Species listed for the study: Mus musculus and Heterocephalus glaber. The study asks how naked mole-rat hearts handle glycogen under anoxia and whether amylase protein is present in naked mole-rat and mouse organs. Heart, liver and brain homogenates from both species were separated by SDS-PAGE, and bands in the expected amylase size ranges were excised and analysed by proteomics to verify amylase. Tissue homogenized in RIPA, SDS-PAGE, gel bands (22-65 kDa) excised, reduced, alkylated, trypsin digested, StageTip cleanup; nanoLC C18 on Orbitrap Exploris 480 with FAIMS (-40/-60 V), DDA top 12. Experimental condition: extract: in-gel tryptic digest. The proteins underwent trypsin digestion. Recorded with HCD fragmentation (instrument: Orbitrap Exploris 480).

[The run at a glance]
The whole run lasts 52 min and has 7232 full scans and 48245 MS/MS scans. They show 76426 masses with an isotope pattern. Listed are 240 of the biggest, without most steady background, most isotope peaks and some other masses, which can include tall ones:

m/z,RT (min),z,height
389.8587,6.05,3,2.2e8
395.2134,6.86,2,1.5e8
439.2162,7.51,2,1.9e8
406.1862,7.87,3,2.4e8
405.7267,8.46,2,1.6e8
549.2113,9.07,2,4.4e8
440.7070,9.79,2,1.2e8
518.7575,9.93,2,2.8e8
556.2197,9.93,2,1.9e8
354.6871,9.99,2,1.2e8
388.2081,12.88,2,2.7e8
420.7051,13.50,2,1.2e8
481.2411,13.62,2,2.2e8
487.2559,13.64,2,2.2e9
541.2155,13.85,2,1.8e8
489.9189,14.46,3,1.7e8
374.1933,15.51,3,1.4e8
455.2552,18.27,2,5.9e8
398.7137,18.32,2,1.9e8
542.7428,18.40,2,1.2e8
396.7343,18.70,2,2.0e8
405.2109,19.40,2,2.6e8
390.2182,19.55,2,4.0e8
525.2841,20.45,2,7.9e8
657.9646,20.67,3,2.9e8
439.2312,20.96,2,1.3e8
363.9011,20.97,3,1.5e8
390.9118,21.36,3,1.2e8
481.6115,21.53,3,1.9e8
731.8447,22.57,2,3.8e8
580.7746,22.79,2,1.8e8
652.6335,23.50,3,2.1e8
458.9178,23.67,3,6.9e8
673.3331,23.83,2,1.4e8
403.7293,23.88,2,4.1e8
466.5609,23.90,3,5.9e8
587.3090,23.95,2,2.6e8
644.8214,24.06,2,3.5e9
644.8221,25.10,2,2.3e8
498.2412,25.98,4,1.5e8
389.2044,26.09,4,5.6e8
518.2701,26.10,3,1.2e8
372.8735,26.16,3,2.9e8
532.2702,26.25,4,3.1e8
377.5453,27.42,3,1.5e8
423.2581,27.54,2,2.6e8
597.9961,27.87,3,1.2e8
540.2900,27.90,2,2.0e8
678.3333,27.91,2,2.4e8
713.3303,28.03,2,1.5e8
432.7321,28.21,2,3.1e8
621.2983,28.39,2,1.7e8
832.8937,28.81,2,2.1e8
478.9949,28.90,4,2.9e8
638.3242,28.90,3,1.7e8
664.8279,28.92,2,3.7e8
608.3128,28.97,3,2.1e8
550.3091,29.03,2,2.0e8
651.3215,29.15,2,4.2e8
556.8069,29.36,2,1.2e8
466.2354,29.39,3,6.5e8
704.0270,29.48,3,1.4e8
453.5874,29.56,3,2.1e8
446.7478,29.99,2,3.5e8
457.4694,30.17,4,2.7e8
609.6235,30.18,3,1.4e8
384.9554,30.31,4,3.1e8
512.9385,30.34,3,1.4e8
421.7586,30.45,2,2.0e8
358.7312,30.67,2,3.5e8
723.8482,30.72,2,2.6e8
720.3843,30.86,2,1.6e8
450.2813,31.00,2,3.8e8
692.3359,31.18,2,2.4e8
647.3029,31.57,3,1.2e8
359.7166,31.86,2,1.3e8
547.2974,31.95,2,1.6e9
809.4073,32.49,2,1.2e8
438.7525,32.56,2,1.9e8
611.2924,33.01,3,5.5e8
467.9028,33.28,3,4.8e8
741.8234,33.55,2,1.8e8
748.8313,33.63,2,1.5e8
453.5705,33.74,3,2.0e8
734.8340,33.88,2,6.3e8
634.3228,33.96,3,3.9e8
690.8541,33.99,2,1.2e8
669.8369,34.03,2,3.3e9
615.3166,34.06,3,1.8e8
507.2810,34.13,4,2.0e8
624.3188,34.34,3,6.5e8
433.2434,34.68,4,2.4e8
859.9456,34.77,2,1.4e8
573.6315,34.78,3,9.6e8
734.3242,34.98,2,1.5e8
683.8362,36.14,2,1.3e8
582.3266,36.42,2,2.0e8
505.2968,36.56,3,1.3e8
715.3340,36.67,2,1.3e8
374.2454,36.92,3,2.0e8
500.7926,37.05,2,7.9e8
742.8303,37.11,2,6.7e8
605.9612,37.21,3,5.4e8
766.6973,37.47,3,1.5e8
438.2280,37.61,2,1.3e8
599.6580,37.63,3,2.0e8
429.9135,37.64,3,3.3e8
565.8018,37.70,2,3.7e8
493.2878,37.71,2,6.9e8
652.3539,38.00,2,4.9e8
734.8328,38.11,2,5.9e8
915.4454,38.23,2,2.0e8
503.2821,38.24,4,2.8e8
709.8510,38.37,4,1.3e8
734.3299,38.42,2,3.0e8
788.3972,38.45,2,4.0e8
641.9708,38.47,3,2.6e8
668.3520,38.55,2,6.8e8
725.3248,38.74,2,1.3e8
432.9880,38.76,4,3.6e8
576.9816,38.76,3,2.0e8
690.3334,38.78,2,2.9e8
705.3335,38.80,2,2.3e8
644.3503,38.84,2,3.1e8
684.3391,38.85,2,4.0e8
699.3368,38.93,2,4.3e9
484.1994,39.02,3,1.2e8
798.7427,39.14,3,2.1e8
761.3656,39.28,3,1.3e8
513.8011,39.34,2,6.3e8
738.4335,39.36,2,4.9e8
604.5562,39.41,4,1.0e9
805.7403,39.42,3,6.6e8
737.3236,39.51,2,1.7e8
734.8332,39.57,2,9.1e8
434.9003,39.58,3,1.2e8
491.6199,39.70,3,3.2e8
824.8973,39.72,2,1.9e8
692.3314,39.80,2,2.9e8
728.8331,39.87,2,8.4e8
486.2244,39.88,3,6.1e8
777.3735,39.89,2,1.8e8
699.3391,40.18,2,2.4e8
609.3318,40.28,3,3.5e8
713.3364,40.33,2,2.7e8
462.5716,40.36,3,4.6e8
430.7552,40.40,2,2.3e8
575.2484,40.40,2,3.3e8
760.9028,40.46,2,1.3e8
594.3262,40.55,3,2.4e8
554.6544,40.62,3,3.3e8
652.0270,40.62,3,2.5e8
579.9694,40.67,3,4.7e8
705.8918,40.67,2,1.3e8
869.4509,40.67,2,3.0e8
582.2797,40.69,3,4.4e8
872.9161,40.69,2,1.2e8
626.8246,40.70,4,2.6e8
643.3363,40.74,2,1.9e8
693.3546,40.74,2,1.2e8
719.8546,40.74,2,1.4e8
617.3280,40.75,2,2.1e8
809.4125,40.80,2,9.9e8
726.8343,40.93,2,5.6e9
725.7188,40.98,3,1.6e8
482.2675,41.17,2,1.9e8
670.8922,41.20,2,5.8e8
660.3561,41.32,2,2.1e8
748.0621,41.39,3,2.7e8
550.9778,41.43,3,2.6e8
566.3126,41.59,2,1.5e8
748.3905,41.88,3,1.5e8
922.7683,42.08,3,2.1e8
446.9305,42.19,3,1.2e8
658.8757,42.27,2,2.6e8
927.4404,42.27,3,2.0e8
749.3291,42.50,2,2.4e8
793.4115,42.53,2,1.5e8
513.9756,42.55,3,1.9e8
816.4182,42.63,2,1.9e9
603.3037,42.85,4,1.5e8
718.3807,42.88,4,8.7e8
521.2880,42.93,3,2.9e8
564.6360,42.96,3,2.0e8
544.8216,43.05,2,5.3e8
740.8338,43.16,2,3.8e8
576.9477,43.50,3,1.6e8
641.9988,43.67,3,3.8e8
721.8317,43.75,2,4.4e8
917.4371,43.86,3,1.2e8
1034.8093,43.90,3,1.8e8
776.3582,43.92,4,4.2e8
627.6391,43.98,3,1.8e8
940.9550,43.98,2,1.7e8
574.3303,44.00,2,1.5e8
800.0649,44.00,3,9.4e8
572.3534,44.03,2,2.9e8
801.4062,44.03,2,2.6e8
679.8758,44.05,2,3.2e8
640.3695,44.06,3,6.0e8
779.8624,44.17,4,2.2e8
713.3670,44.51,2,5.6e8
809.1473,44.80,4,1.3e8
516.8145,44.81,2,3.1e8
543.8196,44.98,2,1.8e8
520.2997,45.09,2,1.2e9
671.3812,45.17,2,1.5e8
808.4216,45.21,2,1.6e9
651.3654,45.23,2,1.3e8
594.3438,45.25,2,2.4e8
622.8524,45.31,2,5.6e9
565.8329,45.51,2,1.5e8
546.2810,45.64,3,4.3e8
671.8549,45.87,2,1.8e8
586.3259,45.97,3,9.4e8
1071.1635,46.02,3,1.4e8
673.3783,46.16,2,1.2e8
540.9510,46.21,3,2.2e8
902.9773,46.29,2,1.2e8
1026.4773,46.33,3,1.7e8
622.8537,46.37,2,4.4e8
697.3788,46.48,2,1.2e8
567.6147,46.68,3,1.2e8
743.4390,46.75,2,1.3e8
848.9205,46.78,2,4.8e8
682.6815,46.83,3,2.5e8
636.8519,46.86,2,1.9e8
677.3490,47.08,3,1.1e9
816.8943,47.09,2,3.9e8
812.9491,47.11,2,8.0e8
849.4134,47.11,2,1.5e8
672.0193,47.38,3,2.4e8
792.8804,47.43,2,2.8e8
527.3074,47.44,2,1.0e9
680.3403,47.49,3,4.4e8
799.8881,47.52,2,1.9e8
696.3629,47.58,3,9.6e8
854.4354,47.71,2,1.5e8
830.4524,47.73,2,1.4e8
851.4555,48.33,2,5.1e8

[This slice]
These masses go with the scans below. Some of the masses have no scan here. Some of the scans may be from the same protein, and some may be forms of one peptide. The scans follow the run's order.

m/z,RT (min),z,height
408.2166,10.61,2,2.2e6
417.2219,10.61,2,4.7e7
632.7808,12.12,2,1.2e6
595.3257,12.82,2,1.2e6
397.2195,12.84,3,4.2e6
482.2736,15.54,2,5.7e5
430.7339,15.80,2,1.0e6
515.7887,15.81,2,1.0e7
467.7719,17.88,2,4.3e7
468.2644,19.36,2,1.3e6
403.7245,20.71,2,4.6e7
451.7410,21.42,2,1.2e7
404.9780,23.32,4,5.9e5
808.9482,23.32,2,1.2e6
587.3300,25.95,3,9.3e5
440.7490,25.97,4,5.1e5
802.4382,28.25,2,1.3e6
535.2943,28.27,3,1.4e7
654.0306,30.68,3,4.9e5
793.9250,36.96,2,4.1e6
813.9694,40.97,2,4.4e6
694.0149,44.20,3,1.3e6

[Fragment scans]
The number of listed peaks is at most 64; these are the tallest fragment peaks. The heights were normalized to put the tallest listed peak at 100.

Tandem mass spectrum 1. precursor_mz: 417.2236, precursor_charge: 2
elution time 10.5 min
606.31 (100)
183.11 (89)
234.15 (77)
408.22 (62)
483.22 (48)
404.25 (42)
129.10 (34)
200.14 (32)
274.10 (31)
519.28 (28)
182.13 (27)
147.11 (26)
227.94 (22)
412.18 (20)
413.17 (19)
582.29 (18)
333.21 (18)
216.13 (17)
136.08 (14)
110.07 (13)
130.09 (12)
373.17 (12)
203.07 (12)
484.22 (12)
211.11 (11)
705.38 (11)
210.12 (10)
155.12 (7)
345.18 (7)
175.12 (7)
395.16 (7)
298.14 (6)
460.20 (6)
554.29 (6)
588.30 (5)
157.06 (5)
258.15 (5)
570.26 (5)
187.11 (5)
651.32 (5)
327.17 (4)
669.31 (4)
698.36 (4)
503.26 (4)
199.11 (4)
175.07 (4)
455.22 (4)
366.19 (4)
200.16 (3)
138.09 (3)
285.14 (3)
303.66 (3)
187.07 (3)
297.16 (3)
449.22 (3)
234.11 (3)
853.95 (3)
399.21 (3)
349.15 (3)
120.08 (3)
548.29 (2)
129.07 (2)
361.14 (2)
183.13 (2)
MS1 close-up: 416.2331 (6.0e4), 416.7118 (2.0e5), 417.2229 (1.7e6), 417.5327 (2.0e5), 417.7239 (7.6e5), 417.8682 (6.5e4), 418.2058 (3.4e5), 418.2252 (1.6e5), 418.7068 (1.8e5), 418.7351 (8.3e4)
Sequences that fit:
#1 QVSDAVSK (prob. 99%)
Peak assignments: 606.31 [y6], 234.15 [y2], 408.22 [p-H2O++], 483.22 [b5-H2O], 404.25 [y4], 129.10 [y1-H2O], 200.14 [a2], 274.10 [int(SDA)], 519.28 [y5], 147.11 [y1], 412.18 [b4-H2O], 413.17 [b4-NH3], 582.29 [b6-H2O], 333.21 [y3], 216.13 [y2-H2O], 130.09 [y1-NH3], 373.17 [int(VSDA)], 203.07 [int(SD)], 211.11 [b2-NH3], 705.38 [y7], 210.12 [b2-H2O], 298.14 [b3-NH3], 588.30 [y6-H2O], 258.15 [int(AVS)], 187.11 [int(VS)], 669.31 [b7-H2O], 175.07 [int(SD-CO)], 303.66 [y6++], 187.07 [int(DA)], 297.16 [b3-H2O]

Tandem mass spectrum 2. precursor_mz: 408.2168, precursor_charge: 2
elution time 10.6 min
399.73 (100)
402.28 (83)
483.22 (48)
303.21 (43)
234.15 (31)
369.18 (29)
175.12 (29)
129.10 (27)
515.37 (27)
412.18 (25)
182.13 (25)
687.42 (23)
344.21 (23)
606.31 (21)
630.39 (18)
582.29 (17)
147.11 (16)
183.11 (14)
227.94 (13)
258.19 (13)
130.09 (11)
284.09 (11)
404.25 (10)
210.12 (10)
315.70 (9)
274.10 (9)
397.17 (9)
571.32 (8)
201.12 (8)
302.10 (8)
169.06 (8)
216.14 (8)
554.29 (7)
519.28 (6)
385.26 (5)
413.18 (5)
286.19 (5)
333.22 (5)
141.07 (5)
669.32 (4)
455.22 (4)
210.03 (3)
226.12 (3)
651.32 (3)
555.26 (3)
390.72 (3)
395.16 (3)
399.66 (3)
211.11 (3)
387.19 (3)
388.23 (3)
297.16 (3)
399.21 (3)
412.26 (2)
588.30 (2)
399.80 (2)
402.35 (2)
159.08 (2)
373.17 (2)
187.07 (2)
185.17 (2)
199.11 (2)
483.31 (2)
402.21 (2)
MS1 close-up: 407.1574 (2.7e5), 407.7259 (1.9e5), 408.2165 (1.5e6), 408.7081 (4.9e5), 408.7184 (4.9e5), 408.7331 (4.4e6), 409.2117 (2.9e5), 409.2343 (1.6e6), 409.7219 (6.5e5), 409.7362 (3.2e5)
Sequences that fit:
#1 QVS(-18.01)DAVSK (prob. 25%)
Peak assignments: 483.22 [b5], 234.15 [y2], 129.10 [y1-H2O], 412.18 [b4], 582.29 [b6], 147.11 [y1], 130.09 [y1-NH3], 404.25 [y4], 210.12 [b2-H2O], 216.14 [y2-H2O], 554.29 [a6], 519.28 [y5], 333.22 [y3], 669.32 [b7], 455.22 [a5], 395.16 [b4-NH3], 211.11 [b2-NH3], 297.16 [b3], 399.21 [p-H2O++], 588.30 [y6], 373.17 [int(DAVS)]

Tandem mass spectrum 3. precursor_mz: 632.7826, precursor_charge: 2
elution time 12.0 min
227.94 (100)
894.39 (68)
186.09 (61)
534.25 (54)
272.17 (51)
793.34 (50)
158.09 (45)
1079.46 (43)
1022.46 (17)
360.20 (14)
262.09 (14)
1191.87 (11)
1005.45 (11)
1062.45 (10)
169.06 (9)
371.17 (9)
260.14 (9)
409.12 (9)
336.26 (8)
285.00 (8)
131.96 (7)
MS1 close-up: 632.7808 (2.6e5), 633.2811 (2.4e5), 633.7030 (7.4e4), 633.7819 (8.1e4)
Sequences that fit:
#1 NAGQTC(+57.02)VC(+71.04)ANR (prob. 70%)
Peak assignments: 894.39 [y7], 186.09 [b2], 534.25 [y4], 793.34 [y6], 158.09 [a2], 1079.46 [y9], 1022.46 [y8], 360.20 [y3], 262.09 [int(TC(+57.02))], 1062.45 [y9-NH3], 169.06 [b2-NH3], 371.17 [b4]

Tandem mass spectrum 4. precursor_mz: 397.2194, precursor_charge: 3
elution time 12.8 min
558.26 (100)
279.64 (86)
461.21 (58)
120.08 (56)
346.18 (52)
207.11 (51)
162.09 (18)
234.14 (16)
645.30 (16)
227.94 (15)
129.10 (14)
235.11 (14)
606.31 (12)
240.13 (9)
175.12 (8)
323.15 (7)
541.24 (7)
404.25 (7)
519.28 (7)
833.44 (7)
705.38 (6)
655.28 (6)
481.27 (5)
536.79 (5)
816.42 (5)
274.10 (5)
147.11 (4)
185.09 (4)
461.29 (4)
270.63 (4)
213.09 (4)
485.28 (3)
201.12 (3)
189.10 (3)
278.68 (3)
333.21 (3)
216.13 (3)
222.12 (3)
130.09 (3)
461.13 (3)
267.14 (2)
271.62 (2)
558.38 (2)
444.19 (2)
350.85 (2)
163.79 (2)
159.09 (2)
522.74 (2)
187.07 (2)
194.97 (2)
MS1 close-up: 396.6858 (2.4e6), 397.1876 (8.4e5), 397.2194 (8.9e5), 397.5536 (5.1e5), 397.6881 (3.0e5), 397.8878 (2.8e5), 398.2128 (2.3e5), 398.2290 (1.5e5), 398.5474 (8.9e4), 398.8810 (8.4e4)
Against scan 1, the neutral mass is about 356.20 Da heavier. The peaks in common include scan 1's y1, y2, y3, y4, y5, y6 and y7.
Sequences that fit:
#1 VEKQVSDAVSK (prob. 90%)
Peak assignments: 234.14 [y2], 129.10 [y1-H2O], 606.31 [y6], 404.25 [y4], 519.28 [y5], 833.44 [y8], 705.38 [y7], 481.27 [y9++], 536.79 [y10-H2O++], 816.42 [y8-NH3], 147.11 [y1], 485.28 [b4], 201.12 [a2], 333.21 [y3], 216.13 [y2-H2O], 130.09 [y1-NH3]
Probably co-isolated: FSPDGNR [z=2] - 175.12 [y1], 235.11 [b2], 346.18 [y3], 461.21 [y4], 558.26 [y5], 645.30 [y6]

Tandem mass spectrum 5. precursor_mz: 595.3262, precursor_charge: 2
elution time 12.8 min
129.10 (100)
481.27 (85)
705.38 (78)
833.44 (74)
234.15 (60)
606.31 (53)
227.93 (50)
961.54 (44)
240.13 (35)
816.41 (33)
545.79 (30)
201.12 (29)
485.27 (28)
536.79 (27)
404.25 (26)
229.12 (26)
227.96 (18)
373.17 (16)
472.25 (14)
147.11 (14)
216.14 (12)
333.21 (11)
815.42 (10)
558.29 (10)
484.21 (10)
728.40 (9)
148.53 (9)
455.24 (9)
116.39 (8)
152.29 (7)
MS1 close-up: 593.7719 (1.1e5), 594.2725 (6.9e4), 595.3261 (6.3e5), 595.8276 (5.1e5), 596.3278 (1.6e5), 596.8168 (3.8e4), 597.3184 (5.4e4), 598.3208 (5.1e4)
Same neutral mass as scan 4, in a different charge state and at about the same time. Recurring here: that scan's y1, y2, y3, y4, y6, y7, y8 and y9++.
Sequences that fit:
#1 VEKQVSDAVSK (prob. 99%)
Peak assignments: 129.10 [y1-H2O], 481.27 [y9++], 705.38 [y7], 833.44 [y8], 234.15 [y2], 606.31 [y6], 961.54 [y9], 816.41 [y8-NH3], 545.79 [y10++], 201.12 [a2], 485.27 [b4], 536.79 [y10-H2O++], 404.25 [y4], 229.12 [b2], 373.17 [int(VSDA)], 147.11 [y1], 216.14 [y2-H2O], 333.21 [y3], 815.42 [y8-H2O]

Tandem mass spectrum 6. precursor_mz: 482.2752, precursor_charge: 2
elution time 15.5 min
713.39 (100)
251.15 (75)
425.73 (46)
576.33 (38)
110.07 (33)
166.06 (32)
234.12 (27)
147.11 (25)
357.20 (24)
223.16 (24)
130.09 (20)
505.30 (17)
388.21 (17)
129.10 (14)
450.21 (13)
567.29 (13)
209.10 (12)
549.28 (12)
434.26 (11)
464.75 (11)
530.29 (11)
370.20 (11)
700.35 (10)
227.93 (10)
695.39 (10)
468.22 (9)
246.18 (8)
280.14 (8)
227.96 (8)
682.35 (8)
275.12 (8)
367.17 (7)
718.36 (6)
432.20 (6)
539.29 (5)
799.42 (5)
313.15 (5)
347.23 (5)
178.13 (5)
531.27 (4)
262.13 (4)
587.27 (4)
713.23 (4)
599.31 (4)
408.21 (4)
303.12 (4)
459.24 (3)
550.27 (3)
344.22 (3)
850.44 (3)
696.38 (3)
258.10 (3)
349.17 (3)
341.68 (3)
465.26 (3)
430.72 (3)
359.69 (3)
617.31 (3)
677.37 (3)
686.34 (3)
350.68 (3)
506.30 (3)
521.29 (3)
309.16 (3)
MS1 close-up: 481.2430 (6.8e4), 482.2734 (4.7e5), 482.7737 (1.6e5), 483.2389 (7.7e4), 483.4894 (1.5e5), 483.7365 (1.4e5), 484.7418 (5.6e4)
Sequences that fit:
#1 LHHAASTVK (prob. 99%)
Peak assignments: 713.39 [y7], 251.15 [b2], 425.73 [y8++], 576.33 [y6], 110.07 [imm. H], 147.11 [y1], 357.20 [y7++], 223.16 [a2], 130.09 [y1-NH3], 505.30 [y5], 388.21 [b3], 129.10 [y1-H2O], 209.10 [int(HA)], 434.26 [y4], 530.29 [b5], 370.20 [b3-H2O], 700.35 [b7-H2O], 695.39 [y7-H2O], 246.18 [y2], 280.14 [int(HAA)], 275.12 [int(HH)], 367.17 [int(HAAS)], 718.36 [b7], 799.42 [b8-H2O], 347.23 [y3], 599.31 [b6-H2O], 459.24 [b4], 850.44 [y8], 359.69 [b7++], 617.31 [b6], 350.68 [b7-H2O++], 309.16 [b6++]

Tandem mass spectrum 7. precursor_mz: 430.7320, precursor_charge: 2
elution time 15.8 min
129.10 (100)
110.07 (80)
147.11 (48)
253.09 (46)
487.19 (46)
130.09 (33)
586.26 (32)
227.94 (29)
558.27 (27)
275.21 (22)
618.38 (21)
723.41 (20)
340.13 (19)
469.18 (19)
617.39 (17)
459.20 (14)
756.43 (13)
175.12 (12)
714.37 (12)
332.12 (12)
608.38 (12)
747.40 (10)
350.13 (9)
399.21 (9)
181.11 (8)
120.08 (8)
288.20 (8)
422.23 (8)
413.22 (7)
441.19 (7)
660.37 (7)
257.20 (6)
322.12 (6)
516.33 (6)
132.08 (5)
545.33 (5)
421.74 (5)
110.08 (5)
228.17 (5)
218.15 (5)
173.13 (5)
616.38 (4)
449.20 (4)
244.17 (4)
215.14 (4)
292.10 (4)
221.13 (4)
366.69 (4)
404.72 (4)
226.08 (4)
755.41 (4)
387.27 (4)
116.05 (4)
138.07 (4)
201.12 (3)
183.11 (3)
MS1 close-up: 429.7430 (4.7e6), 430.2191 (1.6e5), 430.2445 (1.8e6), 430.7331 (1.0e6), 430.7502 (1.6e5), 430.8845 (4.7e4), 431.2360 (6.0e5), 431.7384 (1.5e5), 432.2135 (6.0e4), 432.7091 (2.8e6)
Sequences that fit:
#1 HDSFVKK (prob. 90%)
Peak assignments: 129.10 [y1-H2O], 110.07 [imm. H], 147.11 [y1], 253.09 [b2], 487.19 [b4], 130.09 [y1-NH3], 586.26 [b5], 558.27 [a5], 275.21 [y2], 723.41 [y6], 340.13 [b3], 469.18 [b4-H2O], 459.20 [a4], 332.12 [int(DSF-H2O)], 608.38 [y5], 350.13 [int(DSF)], 120.08 [imm. F], 257.20 [y2-H2O], 322.12 [b3-H2O], 228.17 [int(VK)], 449.20 [int(DSFV)]

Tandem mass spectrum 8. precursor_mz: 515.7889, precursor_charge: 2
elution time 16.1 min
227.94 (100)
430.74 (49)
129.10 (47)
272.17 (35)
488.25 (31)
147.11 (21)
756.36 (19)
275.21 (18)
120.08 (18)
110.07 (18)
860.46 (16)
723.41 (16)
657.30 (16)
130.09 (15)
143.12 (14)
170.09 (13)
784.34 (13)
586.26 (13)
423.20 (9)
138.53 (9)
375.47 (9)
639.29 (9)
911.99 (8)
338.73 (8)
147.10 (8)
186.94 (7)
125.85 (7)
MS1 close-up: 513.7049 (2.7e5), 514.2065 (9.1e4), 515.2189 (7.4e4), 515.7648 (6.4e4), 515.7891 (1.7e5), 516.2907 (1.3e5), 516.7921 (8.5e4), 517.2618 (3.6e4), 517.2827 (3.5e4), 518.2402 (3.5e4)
Compared with scan 7, the neutral mass is about 170.11 Da heavier. The two peak together, so the shorter may have broken off the longer in the ion source. The peaks in common include that scan's y1, y2 and y6. Shifted by that mass: that scan's b2 to 423.20 (b4 here), b4 to 657.30 (b6 here), b5 to 756.36 (b7 here).
Sequences that fit:
#1 GIHDSFVKK (prob. 99%)
Peak assignments: 430.74 [y7++], 129.10 [y1-H2O], 147.11 [y1], 756.36 [b7], 275.21 [y2], 120.08 [imm. F], 110.07 [imm. H], 860.46 [y7], 723.41 [y6], 657.30 [b6], 130.09 [y1-NH3], 143.12 [a2], 423.20 [b4], 639.29 [b6-H2O]

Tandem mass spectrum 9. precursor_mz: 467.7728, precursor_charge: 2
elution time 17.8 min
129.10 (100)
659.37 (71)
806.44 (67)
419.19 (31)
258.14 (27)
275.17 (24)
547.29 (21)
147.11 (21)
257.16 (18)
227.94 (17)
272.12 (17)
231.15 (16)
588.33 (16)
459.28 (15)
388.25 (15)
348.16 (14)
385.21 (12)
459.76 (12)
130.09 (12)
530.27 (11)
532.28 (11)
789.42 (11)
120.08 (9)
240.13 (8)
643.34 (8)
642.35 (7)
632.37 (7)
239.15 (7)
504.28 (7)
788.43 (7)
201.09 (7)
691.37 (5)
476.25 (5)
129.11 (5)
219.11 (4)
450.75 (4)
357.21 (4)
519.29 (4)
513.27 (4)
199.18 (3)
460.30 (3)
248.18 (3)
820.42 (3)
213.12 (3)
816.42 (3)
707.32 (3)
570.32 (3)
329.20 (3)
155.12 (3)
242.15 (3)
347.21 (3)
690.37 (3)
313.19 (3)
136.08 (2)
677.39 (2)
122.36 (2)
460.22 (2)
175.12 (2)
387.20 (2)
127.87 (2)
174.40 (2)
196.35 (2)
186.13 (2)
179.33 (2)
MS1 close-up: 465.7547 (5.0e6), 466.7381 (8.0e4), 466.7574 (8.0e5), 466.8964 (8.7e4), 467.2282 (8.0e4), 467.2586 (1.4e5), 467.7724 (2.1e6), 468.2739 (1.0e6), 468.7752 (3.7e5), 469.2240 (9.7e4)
Sequences that fit:
#1 KFAEAIQK (prob. 99%)
Peak assignments: 129.10 [y1-H2O], 659.37 [y6], 806.44 [y7], 419.19 [int(FAEA)], 258.14 [y2-NH3], 275.17 [y2], 547.29 [b5], 147.11 [y1], 257.16 [y2-H2O], 272.12 [int(AEA)], 588.33 [y5], 388.25 [y3], 348.16 [int(FAE)], 385.21 [int(AEAI)], 130.09 [y1-NH3], 530.27 [b5-NH3], 789.42 [y7-NH3], 120.08 [imm. F], 643.34 [b6-NH3], 642.35 [y6-NH3], 788.43 [b7], 201.09 [int(AE)], 476.25 [b4], 219.11 [int(FA)], 519.29 [a5], 248.18 [a2], 570.32 [y5-H2O], 329.20 [b3-H2O], 242.15 [int(IQ)], 347.21 [b3], 313.19 [int(AIQ)]

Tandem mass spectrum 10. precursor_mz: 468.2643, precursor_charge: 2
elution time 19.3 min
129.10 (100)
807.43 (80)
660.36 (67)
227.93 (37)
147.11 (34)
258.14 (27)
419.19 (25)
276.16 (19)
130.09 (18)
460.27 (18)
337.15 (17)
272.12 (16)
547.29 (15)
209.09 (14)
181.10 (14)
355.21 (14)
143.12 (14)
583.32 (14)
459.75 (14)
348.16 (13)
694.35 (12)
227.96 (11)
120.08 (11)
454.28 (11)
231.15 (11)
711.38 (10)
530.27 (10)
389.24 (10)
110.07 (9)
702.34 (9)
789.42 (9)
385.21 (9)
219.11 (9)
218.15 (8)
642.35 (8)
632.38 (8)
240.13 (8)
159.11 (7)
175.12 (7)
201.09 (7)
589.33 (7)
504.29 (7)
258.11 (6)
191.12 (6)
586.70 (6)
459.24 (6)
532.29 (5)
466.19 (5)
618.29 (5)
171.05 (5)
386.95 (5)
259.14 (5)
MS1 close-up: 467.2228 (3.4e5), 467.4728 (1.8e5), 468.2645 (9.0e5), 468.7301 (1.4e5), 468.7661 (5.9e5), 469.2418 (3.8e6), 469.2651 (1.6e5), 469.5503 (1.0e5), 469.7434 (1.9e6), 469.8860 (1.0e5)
Against scan 9, the neutral mass is about 0.98 Da heavier. Recurring here: scan 9's b5 and y1. Moved by the same mass: that scan's b7 to 789.42, y2 to 276.16, y3 to 389.24, y5 to 589.33, y7 to 807.43.
Sequences that fit:
#1 KFAEAIQ(+0.98)K (prob. 99%)
Peak assignments: 129.10 [y1-H2O], 807.43 [y7], 660.36 [b6], 147.11 [y1], 258.14 [y2-H2O], 419.19 [int(FAEA)], 276.16 [y2], 130.09 [y1-NH3], 460.27 [y4], 272.12 [int(AEA)], 547.29 [b5], 459.75 [p-NH3++], 348.16 [int(FAE)], 120.08 [imm. F], 530.27 [b5-NH3], 389.24 [y3], 789.42 [b7], 385.21 [int(AEAI)], 642.35 [b6-H2O], 632.38 [a6], 589.33 [y5], 259.14 [b2-NH3]

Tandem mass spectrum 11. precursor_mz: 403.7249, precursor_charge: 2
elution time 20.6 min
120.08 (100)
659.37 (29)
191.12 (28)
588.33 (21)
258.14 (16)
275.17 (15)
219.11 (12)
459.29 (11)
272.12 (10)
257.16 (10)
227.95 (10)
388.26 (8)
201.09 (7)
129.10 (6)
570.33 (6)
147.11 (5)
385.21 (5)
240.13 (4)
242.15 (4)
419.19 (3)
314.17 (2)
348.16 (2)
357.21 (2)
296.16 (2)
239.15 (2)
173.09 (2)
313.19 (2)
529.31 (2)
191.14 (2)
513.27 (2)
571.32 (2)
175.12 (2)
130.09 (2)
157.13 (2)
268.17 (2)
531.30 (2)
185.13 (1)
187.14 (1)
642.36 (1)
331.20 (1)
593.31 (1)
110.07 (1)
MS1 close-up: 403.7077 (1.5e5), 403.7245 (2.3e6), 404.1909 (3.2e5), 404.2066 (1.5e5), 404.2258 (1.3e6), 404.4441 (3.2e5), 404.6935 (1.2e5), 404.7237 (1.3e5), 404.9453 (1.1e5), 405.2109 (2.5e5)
Compared with scan 9, the neutral mass is about 128.10 Da lighter. Recurring here: that scan's y1, y2, y3, y5 and y6. Moved by the same mass: that scan's b3 to 219.11 (b2 here), b4 to 348.16 (b3 here), b5 to 419.19 (b4 here).
Sequences that fit:
#1 FAEAIQK (prob. 99%)
Peak assignments: 120.08 [imm. F], 659.37 [y6], 191.12 [a2], 588.33 [y5], 258.14 [y2-NH3], 275.17 [y2], 219.11 [b2], 459.29 [y4], 272.12 [int(AEA)], 257.16 [y2-H2O], 388.26 [y3], 201.09 [int(AE)], 129.10 [y1-H2O], 570.33 [y5-H2O], 147.11 [y1], 385.21 [int(AEAI)], 242.15 [int(IQ)], 419.19 [b4], 314.17 [int(EAI)], 348.16 [b3], 296.16 [int(EAI-H2O)], 173.09 [int(AE-CO)], 313.19 [int(AIQ)], 130.09 [y1-NH3], 157.13 [int(AI-CO)], 185.13 [int(AI)]

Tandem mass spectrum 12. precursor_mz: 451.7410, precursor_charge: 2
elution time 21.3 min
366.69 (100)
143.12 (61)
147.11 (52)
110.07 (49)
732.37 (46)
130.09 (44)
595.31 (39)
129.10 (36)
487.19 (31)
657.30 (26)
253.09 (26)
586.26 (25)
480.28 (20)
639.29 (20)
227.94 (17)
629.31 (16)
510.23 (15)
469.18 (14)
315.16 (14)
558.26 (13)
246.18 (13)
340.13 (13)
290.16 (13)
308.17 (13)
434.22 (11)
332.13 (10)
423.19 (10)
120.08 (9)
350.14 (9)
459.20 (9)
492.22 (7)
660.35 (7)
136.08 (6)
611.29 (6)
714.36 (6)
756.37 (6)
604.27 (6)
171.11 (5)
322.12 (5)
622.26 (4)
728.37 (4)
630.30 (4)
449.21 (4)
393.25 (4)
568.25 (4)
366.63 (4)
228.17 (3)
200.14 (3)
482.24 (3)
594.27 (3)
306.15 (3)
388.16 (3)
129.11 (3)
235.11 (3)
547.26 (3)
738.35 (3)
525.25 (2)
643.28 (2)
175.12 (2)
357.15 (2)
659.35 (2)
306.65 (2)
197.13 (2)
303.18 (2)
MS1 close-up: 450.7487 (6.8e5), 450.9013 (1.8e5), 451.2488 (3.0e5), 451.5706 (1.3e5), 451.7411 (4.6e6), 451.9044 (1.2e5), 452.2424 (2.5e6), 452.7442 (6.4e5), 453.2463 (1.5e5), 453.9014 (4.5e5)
Compared with scan 8, this peptide measures about 128.10 Da lighter. Recurring here: that scan's b6, b7 and y1. Moved by the same mass, divided by the ion's charge: that scan's y6 to 595.31 (y5 here), y7 to 732.37 (y6 here), y7++ to 366.69 (y6++ here).
Sequences that fit:
#1 GIHDSFVK (prob. 99%)
Peak assignments: 366.69 [y6++], 143.12 [a2], 147.11 [y1], 110.07 [imm. H], 732.37 [y6], 130.09 [y1-NH3], 595.31 [y5], 129.10 [y1-H2O], 487.19 [int(HDSF)], 657.30 [b6], 253.09 [int(HD)], 480.28 [y4], 639.29 [b6-H2O], 629.31 [a6], 510.23 [b5], 246.18 [y2], 340.13 [int(HDS)], 290.16 [b3-H2O], 308.17 [b3], 332.13 [int(DSF-H2O)], 120.08 [imm. F], 350.14 [int(DSF)], 492.22 [b5-H2O], 714.36 [y6-H2O], 756.37 [b7], 171.11 [b2], 322.12 [int(HDS-H2O)], 728.37 [a7], 449.21 [int(DSFV)], 393.25 [y3], 228.17 [y2-H2O], 235.11 [int(SF)]

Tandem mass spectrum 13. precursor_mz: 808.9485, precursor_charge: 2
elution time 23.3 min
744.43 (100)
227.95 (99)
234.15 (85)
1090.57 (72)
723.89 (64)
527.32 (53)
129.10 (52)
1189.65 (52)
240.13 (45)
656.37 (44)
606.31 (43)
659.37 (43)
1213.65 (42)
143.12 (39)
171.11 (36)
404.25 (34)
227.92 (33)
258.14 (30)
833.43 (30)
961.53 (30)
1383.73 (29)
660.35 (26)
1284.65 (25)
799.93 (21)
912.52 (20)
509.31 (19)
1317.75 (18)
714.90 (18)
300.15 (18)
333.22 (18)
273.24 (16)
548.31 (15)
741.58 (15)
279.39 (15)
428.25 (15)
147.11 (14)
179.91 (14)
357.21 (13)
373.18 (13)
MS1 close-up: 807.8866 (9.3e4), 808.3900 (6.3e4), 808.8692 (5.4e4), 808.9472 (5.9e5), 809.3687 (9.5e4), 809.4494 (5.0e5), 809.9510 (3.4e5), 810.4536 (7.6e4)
Against scan 5, the neutral mass is about 427.24 Da heavier. Recurring here: scan 5's y1, y2, y3, y4, y6, y8 and y9. Moved by the same mass: that scan's b2 to 656.37 (b6 here), b4 to 912.52 (b8 here).
Sequences that fit:
#1 AVEKVEKQVSDAVSK (prob. 99%)
Peak assignments: 234.15 [y2], 1090.57 [y10], 723.89 [y13++], 527.32 [b5], 129.10 [y1-H2O], 1189.65 [y11], 240.13 [int(EK-H2O)], 656.37 [b6], 606.31 [y6], 659.37 [y12++], 1213.65 [b11], 143.12 [a2], 171.11 [b2], 404.25 [y4], 258.14 [int(EK)], 833.43 [y8], 961.53 [y9], 1383.73 [b13], 799.93 [p-H2O++], 912.52 [b8], 509.31 [b5-H2O], 1317.75 [y12], 714.90 [y13-H2O++], 300.15 [b3], 333.22 [y3], 428.25 [b4], 147.11 [y1], 357.21 [int(VEK)]

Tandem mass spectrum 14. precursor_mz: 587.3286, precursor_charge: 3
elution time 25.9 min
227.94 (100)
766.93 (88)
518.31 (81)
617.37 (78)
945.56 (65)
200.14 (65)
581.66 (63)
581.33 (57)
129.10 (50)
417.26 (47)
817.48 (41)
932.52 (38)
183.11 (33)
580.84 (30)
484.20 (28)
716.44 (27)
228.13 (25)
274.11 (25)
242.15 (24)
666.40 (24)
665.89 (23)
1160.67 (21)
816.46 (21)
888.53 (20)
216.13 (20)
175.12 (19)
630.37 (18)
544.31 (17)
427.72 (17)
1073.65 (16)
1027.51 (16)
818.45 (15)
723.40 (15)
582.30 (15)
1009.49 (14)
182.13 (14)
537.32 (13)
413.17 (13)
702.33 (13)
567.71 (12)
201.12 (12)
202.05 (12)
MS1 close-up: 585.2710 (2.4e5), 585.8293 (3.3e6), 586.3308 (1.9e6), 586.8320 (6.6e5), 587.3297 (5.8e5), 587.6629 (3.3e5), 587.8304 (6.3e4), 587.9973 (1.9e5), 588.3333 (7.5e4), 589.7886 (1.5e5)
Against scan 1, this peptide measures about 926.53 Da heavier. Shifted by that mass, divided by the ion's charge: that scan's y1 to 1073.65 (y11 here), y2 to 1160.67 (y12 here), y6++ to 766.93 (y16++ here).
Sequences that fit:
#1 QVSDAVSKGATVVTGGKR (prob. 99%)
Peak assignments: 766.93 [y16++], 518.31 [y5], 617.37 [y6], 945.56 [y10], 200.14 [a2], 581.66 [p-NH3+++], 581.33 [p-H2O+++], 417.26 [y4], 817.48 [y8], 183.11 [int(TV-H2O)], 580.84 [y12++], 484.20 [b5-NH3], 716.44 [y7], 228.13 [b2], 274.11 [int(SDA)], 666.40 [y14++ 13C], 665.89 [y14++], 1160.67 [y12], 816.46 [y17++], 888.53 [y9], 216.13 [int(SK)], 175.12 [y1], 630.37 [y13++], 427.72 [b9-H2O++], 1073.65 [y11], 1027.51 [b11-NH3], 723.40 [y15++], 582.30 [b6-H2O], 537.32 [y11++], 413.17 [b4-NH3], 201.12 [int(TV)]

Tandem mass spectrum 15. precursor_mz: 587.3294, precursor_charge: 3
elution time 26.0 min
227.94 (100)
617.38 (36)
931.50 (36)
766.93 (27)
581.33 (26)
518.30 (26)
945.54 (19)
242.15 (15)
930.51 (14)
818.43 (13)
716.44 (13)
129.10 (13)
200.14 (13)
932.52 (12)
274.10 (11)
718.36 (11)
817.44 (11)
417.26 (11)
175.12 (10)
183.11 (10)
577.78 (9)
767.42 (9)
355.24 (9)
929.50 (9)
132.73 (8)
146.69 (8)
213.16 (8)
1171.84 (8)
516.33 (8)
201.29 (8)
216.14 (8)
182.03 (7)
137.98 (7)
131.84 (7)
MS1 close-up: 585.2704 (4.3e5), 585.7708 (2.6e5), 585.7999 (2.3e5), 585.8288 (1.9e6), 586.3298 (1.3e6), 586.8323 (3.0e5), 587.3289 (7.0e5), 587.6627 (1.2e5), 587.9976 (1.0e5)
Same precursor as scan 14 and at about the same time. Shared peaks include that scan's y1, y4, y5, y6, y7, y10 and y16++.
Sequences that fit:
#1 QVSDAVSKGATVVTGGKR (prob. 90%)
Peak assignments: 617.38 [y6], 766.93 [y16++], 581.33 [p-H2O+++], 518.30 [y5], 945.54 [y10], 716.44 [y7], 200.14 [a2], 274.10 [int(SDA)], 417.26 [y4], 175.12 [y1]

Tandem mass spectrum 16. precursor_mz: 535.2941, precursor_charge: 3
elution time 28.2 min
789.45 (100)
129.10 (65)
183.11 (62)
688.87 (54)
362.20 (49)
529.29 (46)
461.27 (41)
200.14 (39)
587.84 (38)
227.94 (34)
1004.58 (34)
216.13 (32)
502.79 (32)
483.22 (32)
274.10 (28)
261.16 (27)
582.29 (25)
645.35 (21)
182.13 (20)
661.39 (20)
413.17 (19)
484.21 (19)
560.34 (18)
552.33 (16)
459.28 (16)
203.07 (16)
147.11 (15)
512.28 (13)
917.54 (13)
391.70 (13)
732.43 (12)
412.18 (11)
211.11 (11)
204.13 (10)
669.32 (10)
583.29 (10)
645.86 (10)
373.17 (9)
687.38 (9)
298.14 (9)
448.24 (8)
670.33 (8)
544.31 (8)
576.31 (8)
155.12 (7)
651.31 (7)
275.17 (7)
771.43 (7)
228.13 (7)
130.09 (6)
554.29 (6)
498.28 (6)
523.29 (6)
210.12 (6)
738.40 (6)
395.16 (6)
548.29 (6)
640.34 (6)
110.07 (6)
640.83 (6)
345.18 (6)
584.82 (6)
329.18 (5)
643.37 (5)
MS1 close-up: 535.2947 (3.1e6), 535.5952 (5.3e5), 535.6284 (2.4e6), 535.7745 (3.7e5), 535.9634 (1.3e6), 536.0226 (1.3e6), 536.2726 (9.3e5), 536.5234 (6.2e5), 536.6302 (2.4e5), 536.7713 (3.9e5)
Compared with scan 14, the neutral mass is about 156.10 Da lighter. The peaks in common include scan 14's b2. Shifted by that mass: that scan's y4 to 261.16 (y3 here), y5 to 362.20 (y4 here), y6 to 461.27 (y5 here), y7 to 560.34 (y6 here), y8 to 661.39 (y7 here).
Sequences that fit:
#1 QVSDAVSKGATVVTGGK (prob. 99%)
Peak assignments: 789.45 [y9], 129.10 [y1-H2O], 688.87 [y15++], 362.20 [y4], 529.29 [p-H2O+++], 461.27 [y5], 200.14 [a2], 587.84 [y13++], 1004.58 [y11], 216.13 [int(SK)], 502.79 [y11++], 483.22 [b5-H2O], 274.10 [int(SDA)], 261.16 [y3], 582.29 [b6-H2O], 661.39 [y7], 413.17 [b4-NH3], 484.21 [b5-NH3], 560.34 [y6], 552.33 [y12++], 459.28 [y10++], 203.07 [int(SD)], 147.11 [y1], 917.54 [y10], 732.43 [y8], 412.18 [b4-H2O], 211.11 [b2-NH3], 204.13 [y2], 669.32 [b7-H2O], 373.17 [int(VSDA)], 298.14 [b3-NH3], 228.13 [b2], 130.09 [y1-NH3], 210.12 [b2-H2O], 738.40 [y16++], 345.18 [y4-NH3], 329.18 [int(GATV)]

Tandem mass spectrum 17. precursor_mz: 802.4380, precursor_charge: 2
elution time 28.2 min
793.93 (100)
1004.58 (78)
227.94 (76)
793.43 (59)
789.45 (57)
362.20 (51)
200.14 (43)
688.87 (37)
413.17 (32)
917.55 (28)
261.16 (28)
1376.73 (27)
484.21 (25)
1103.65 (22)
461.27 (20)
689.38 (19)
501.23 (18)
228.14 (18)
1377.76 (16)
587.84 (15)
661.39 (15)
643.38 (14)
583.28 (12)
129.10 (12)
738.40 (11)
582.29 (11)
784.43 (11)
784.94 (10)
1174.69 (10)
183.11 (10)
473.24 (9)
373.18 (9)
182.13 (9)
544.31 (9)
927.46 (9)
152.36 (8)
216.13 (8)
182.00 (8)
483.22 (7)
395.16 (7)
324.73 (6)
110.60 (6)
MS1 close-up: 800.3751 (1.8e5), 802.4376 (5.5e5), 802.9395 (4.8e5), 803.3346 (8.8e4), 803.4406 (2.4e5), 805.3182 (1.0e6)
Same neutral mass as scan 16, in a different charge state and at about the same time. Recurring here: scan 16's y5, y7, y9, y10, y11, y13++, y15++ and y16++.
Sequences that fit:
#1 QVSDAVSKGATVVTGGK (prob. 99%)
Peak assignments: 793.93 [p-NH3++], 1004.58 [y11], 793.43 [p-H2O++], 789.45 [y9], 362.20 [y4], 200.14 [a2], 688.87 [y15++], 413.17 [b4-NH3], 917.55 [y10], 261.16 [y3], 1376.73 [y15], 484.21 [b5-NH3], 1103.65 [y12], 461.27 [y5], 501.23 [b5], 228.14 [b2], 587.84 [y13++], 661.39 [y7], 643.38 [y7-H2O], 583.28 [b6-NH3], 129.10 [y1-H2O], 738.40 [y16++], 582.29 [b6-H2O], 1174.69 [y13], 473.24 [a5], 373.18 [int(VSDA)], 216.13 [int(SK)], 483.22 [b5-H2O]

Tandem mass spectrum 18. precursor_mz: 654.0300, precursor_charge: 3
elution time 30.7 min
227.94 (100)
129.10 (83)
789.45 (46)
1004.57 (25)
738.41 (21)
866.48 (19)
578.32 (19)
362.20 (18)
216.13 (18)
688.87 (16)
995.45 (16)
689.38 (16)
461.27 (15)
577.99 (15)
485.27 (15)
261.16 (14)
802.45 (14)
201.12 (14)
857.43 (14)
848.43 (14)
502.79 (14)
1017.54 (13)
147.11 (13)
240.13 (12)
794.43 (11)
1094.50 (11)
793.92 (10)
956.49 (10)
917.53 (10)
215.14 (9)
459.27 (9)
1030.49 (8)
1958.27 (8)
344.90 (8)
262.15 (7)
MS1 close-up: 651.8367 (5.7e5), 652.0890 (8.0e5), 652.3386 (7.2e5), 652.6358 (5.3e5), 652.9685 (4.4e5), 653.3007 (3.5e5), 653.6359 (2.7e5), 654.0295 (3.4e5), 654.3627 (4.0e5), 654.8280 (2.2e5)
Relative to scan 17, this peptide measures about 356.21 Da heavier. Recurring here: that scan's y3, y4, y5, y9, y10, y11, y15++ and y16++. Shifted by that mass: that scan's b5 to 857.43 (b8 here).
Sequences that fit:
#1 VEKQVSDAVSKGATVVTGGK (prob. 99%)
Peak assignments: 129.10 [y1-H2O], 789.45 [y9], 1004.57 [y11], 738.41 [y16++], 866.48 [y18++], 578.32 [y18+++ 13C], 362.20 [y4], 216.13 [int(SK)], 688.87 [y15++], 461.27 [y5], 577.99 [y18+++], 485.27 [b4], 261.16 [y3], 802.45 [y17++], 201.12 [a2], 857.43 [b8], 502.79 [y11++], 147.11 [y1], 793.92 [y17-NH3++], 956.49 [b9], 917.53 [y10], 459.27 [y10++]

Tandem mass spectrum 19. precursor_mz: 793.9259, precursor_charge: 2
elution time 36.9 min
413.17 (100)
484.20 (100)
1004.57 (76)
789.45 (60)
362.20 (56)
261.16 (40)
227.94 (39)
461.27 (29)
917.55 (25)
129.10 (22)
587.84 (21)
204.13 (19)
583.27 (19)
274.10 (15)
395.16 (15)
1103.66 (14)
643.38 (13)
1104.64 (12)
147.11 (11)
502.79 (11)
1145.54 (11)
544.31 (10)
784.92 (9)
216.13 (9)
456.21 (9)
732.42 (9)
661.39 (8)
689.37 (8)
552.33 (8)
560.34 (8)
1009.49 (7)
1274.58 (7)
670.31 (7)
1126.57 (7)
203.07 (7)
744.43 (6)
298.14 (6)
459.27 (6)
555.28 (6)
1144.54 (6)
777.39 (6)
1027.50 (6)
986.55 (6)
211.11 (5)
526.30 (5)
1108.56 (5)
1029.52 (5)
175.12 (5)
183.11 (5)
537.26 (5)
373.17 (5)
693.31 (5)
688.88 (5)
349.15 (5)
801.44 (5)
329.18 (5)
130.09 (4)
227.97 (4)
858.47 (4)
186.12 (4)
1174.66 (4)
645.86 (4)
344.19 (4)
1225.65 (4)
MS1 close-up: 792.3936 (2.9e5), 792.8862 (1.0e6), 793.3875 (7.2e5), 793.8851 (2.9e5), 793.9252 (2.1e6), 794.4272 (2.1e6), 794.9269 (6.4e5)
Relative to scan 16, this peptide measures about 17.02 Da lighter. The peaks in common include that scan's y9, y10, y10++, y11, y11++, y12++, y13++ and y15++. Moved by the same mass: scan 16's b2 to 211.11.
Sequences that fit:
#1 (-17.03)-QVSDAVSKGATVVTGGK (prob. 99%)
Peak assignments: 413.17 [b4], 484.20 [b5], 1004.57 [y11], 789.45 [y9], 362.20 [y4], 261.16 [y3], 461.27 [y5], 917.55 [y10], 129.10 [y1-H2O], 587.84 [y13++], 204.13 [y2], 583.27 [b6], 274.10 [int(SDA)], 395.16 [b4-H2O], 643.38 [y7-H2O], 147.11 [y1], 502.79 [y11++], 784.92 [p-H2O++], 216.13 [int(SK)], 456.21 [a5], 732.42 [y8], 661.39 [y7], 552.33 [y12++], 560.34 [y6], 1009.49 [b11-H2O], 670.31 [b7], 1126.57 [b12], 203.07 [int(SD)], 298.14 [b3], 459.27 [y10++], 555.28 [b12-NH3++], 1027.50 [b11], 986.55 [y11-H2O], 211.11 [b2], 1108.56 [b12-H2O], 183.11 [a2], 373.17 [int(VSDA)], 688.88 [y15++], 329.18 [int(GATV)], 130.09 [y1-NH3], 186.12 [y2-H2O], 344.19 [y4-H2O], 1225.65 [b13]

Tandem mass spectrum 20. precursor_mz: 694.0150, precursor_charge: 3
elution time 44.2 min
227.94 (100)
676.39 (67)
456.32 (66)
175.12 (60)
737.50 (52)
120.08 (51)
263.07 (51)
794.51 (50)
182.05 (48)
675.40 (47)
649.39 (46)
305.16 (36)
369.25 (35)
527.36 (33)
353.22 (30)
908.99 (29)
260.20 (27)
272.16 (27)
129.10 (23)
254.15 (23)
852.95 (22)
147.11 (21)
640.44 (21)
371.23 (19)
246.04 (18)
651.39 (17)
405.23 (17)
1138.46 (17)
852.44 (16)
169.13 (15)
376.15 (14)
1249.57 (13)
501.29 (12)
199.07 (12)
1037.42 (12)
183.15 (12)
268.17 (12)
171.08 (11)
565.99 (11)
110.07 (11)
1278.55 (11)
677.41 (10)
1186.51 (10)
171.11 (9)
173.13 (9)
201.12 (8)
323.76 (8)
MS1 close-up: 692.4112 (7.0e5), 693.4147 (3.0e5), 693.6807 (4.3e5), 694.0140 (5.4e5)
Sequences that fit:
#1 DM(+15.99)LC(+57.02)SREETFGPLAPVIK at M+1 (prob. 99%)
Peak assignments: 456.32 [y4], 737.50 [y7], 120.08 [imm. F], 263.07 [b2], 794.51 [y8], 369.25 [y7++], 527.36 [y5], 908.99 [y16++], 260.20 [y2], 129.10 [y1-H2O], 852.95 [y15++ 13C], 147.11 [y1], 640.44 [y6], 1138.46 [b9], 852.44 [y15++], 376.15 [b3], 199.07 [b2-CH4SO], 1037.42 [b8], 268.17 [int(GPL)], 1278.55 [b11-CH4SO]

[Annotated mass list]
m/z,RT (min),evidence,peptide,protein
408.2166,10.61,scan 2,QVS(-18.01)DAVSK (only a guess),"Aldh5a1, if the peptide is right"
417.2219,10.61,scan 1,QVSDAVSK,Aldh5a1
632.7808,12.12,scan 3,NAGQTC(+57.02)VC(+71.04)ANR (uncertain),"Aldh5a1, if the peptide is right"
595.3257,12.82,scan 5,VEKQVSDAVSK,Aldh5a1
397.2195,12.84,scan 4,VEKQVSDAVSK,Aldh5a1
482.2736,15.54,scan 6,LHHAASTVK,Aldh5a1
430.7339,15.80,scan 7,HDSFVKK,Aldh5a1
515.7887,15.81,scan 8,GIHDSFVKK,Aldh5a1
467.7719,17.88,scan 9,KFAEAIQK,Aldh5a1
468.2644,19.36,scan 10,KFAEAIQ(+0.98)K,Aldh5a1
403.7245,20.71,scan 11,FAEAIQK,Aldh5a1
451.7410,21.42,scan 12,GIHDSFVK,Aldh5a1
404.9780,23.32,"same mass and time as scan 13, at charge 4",AVEKVEKQVSDAVSK,Aldh5a1
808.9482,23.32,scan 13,AVEKVEKQVSDAVSK,Aldh5a1
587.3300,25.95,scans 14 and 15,QVSDAVSKGATVVTGGKR,Aldh5a1
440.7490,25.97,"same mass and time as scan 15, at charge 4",QVSDAVSKGATVVTGGKR,Aldh5a1
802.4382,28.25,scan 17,QVSDAVSKGATVVTGGK,Aldh5a1
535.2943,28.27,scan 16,QVSDAVSKGATVVTGGK,Aldh5a1
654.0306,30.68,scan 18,VEKQVSDAVSKGATVVTGGK,Aldh5a1
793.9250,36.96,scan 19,(-17.03)-QVSDAVSKGATVVTGGK,Aldh5a1
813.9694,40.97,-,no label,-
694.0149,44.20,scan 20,DM(+15.99)LC(+57.02)SREETFGPLAPVIK at M+1,Aldh5a1

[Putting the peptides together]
- Scans 1, 4, 5, 6, 7, 8, 9, 10, 11, 12, 13, 14, 15, 16, 17, 18, 19 and 20: 13 peptides of Succinate-semialdehyde dehydrogenase (Aldh5a1, A0AAX6PBK3, Heterocephalus glaber). These scans cover residues 272-280, 330-345, 367-391 and 410-427 of its 514 residues. Scans 2 and 3 may belong here too.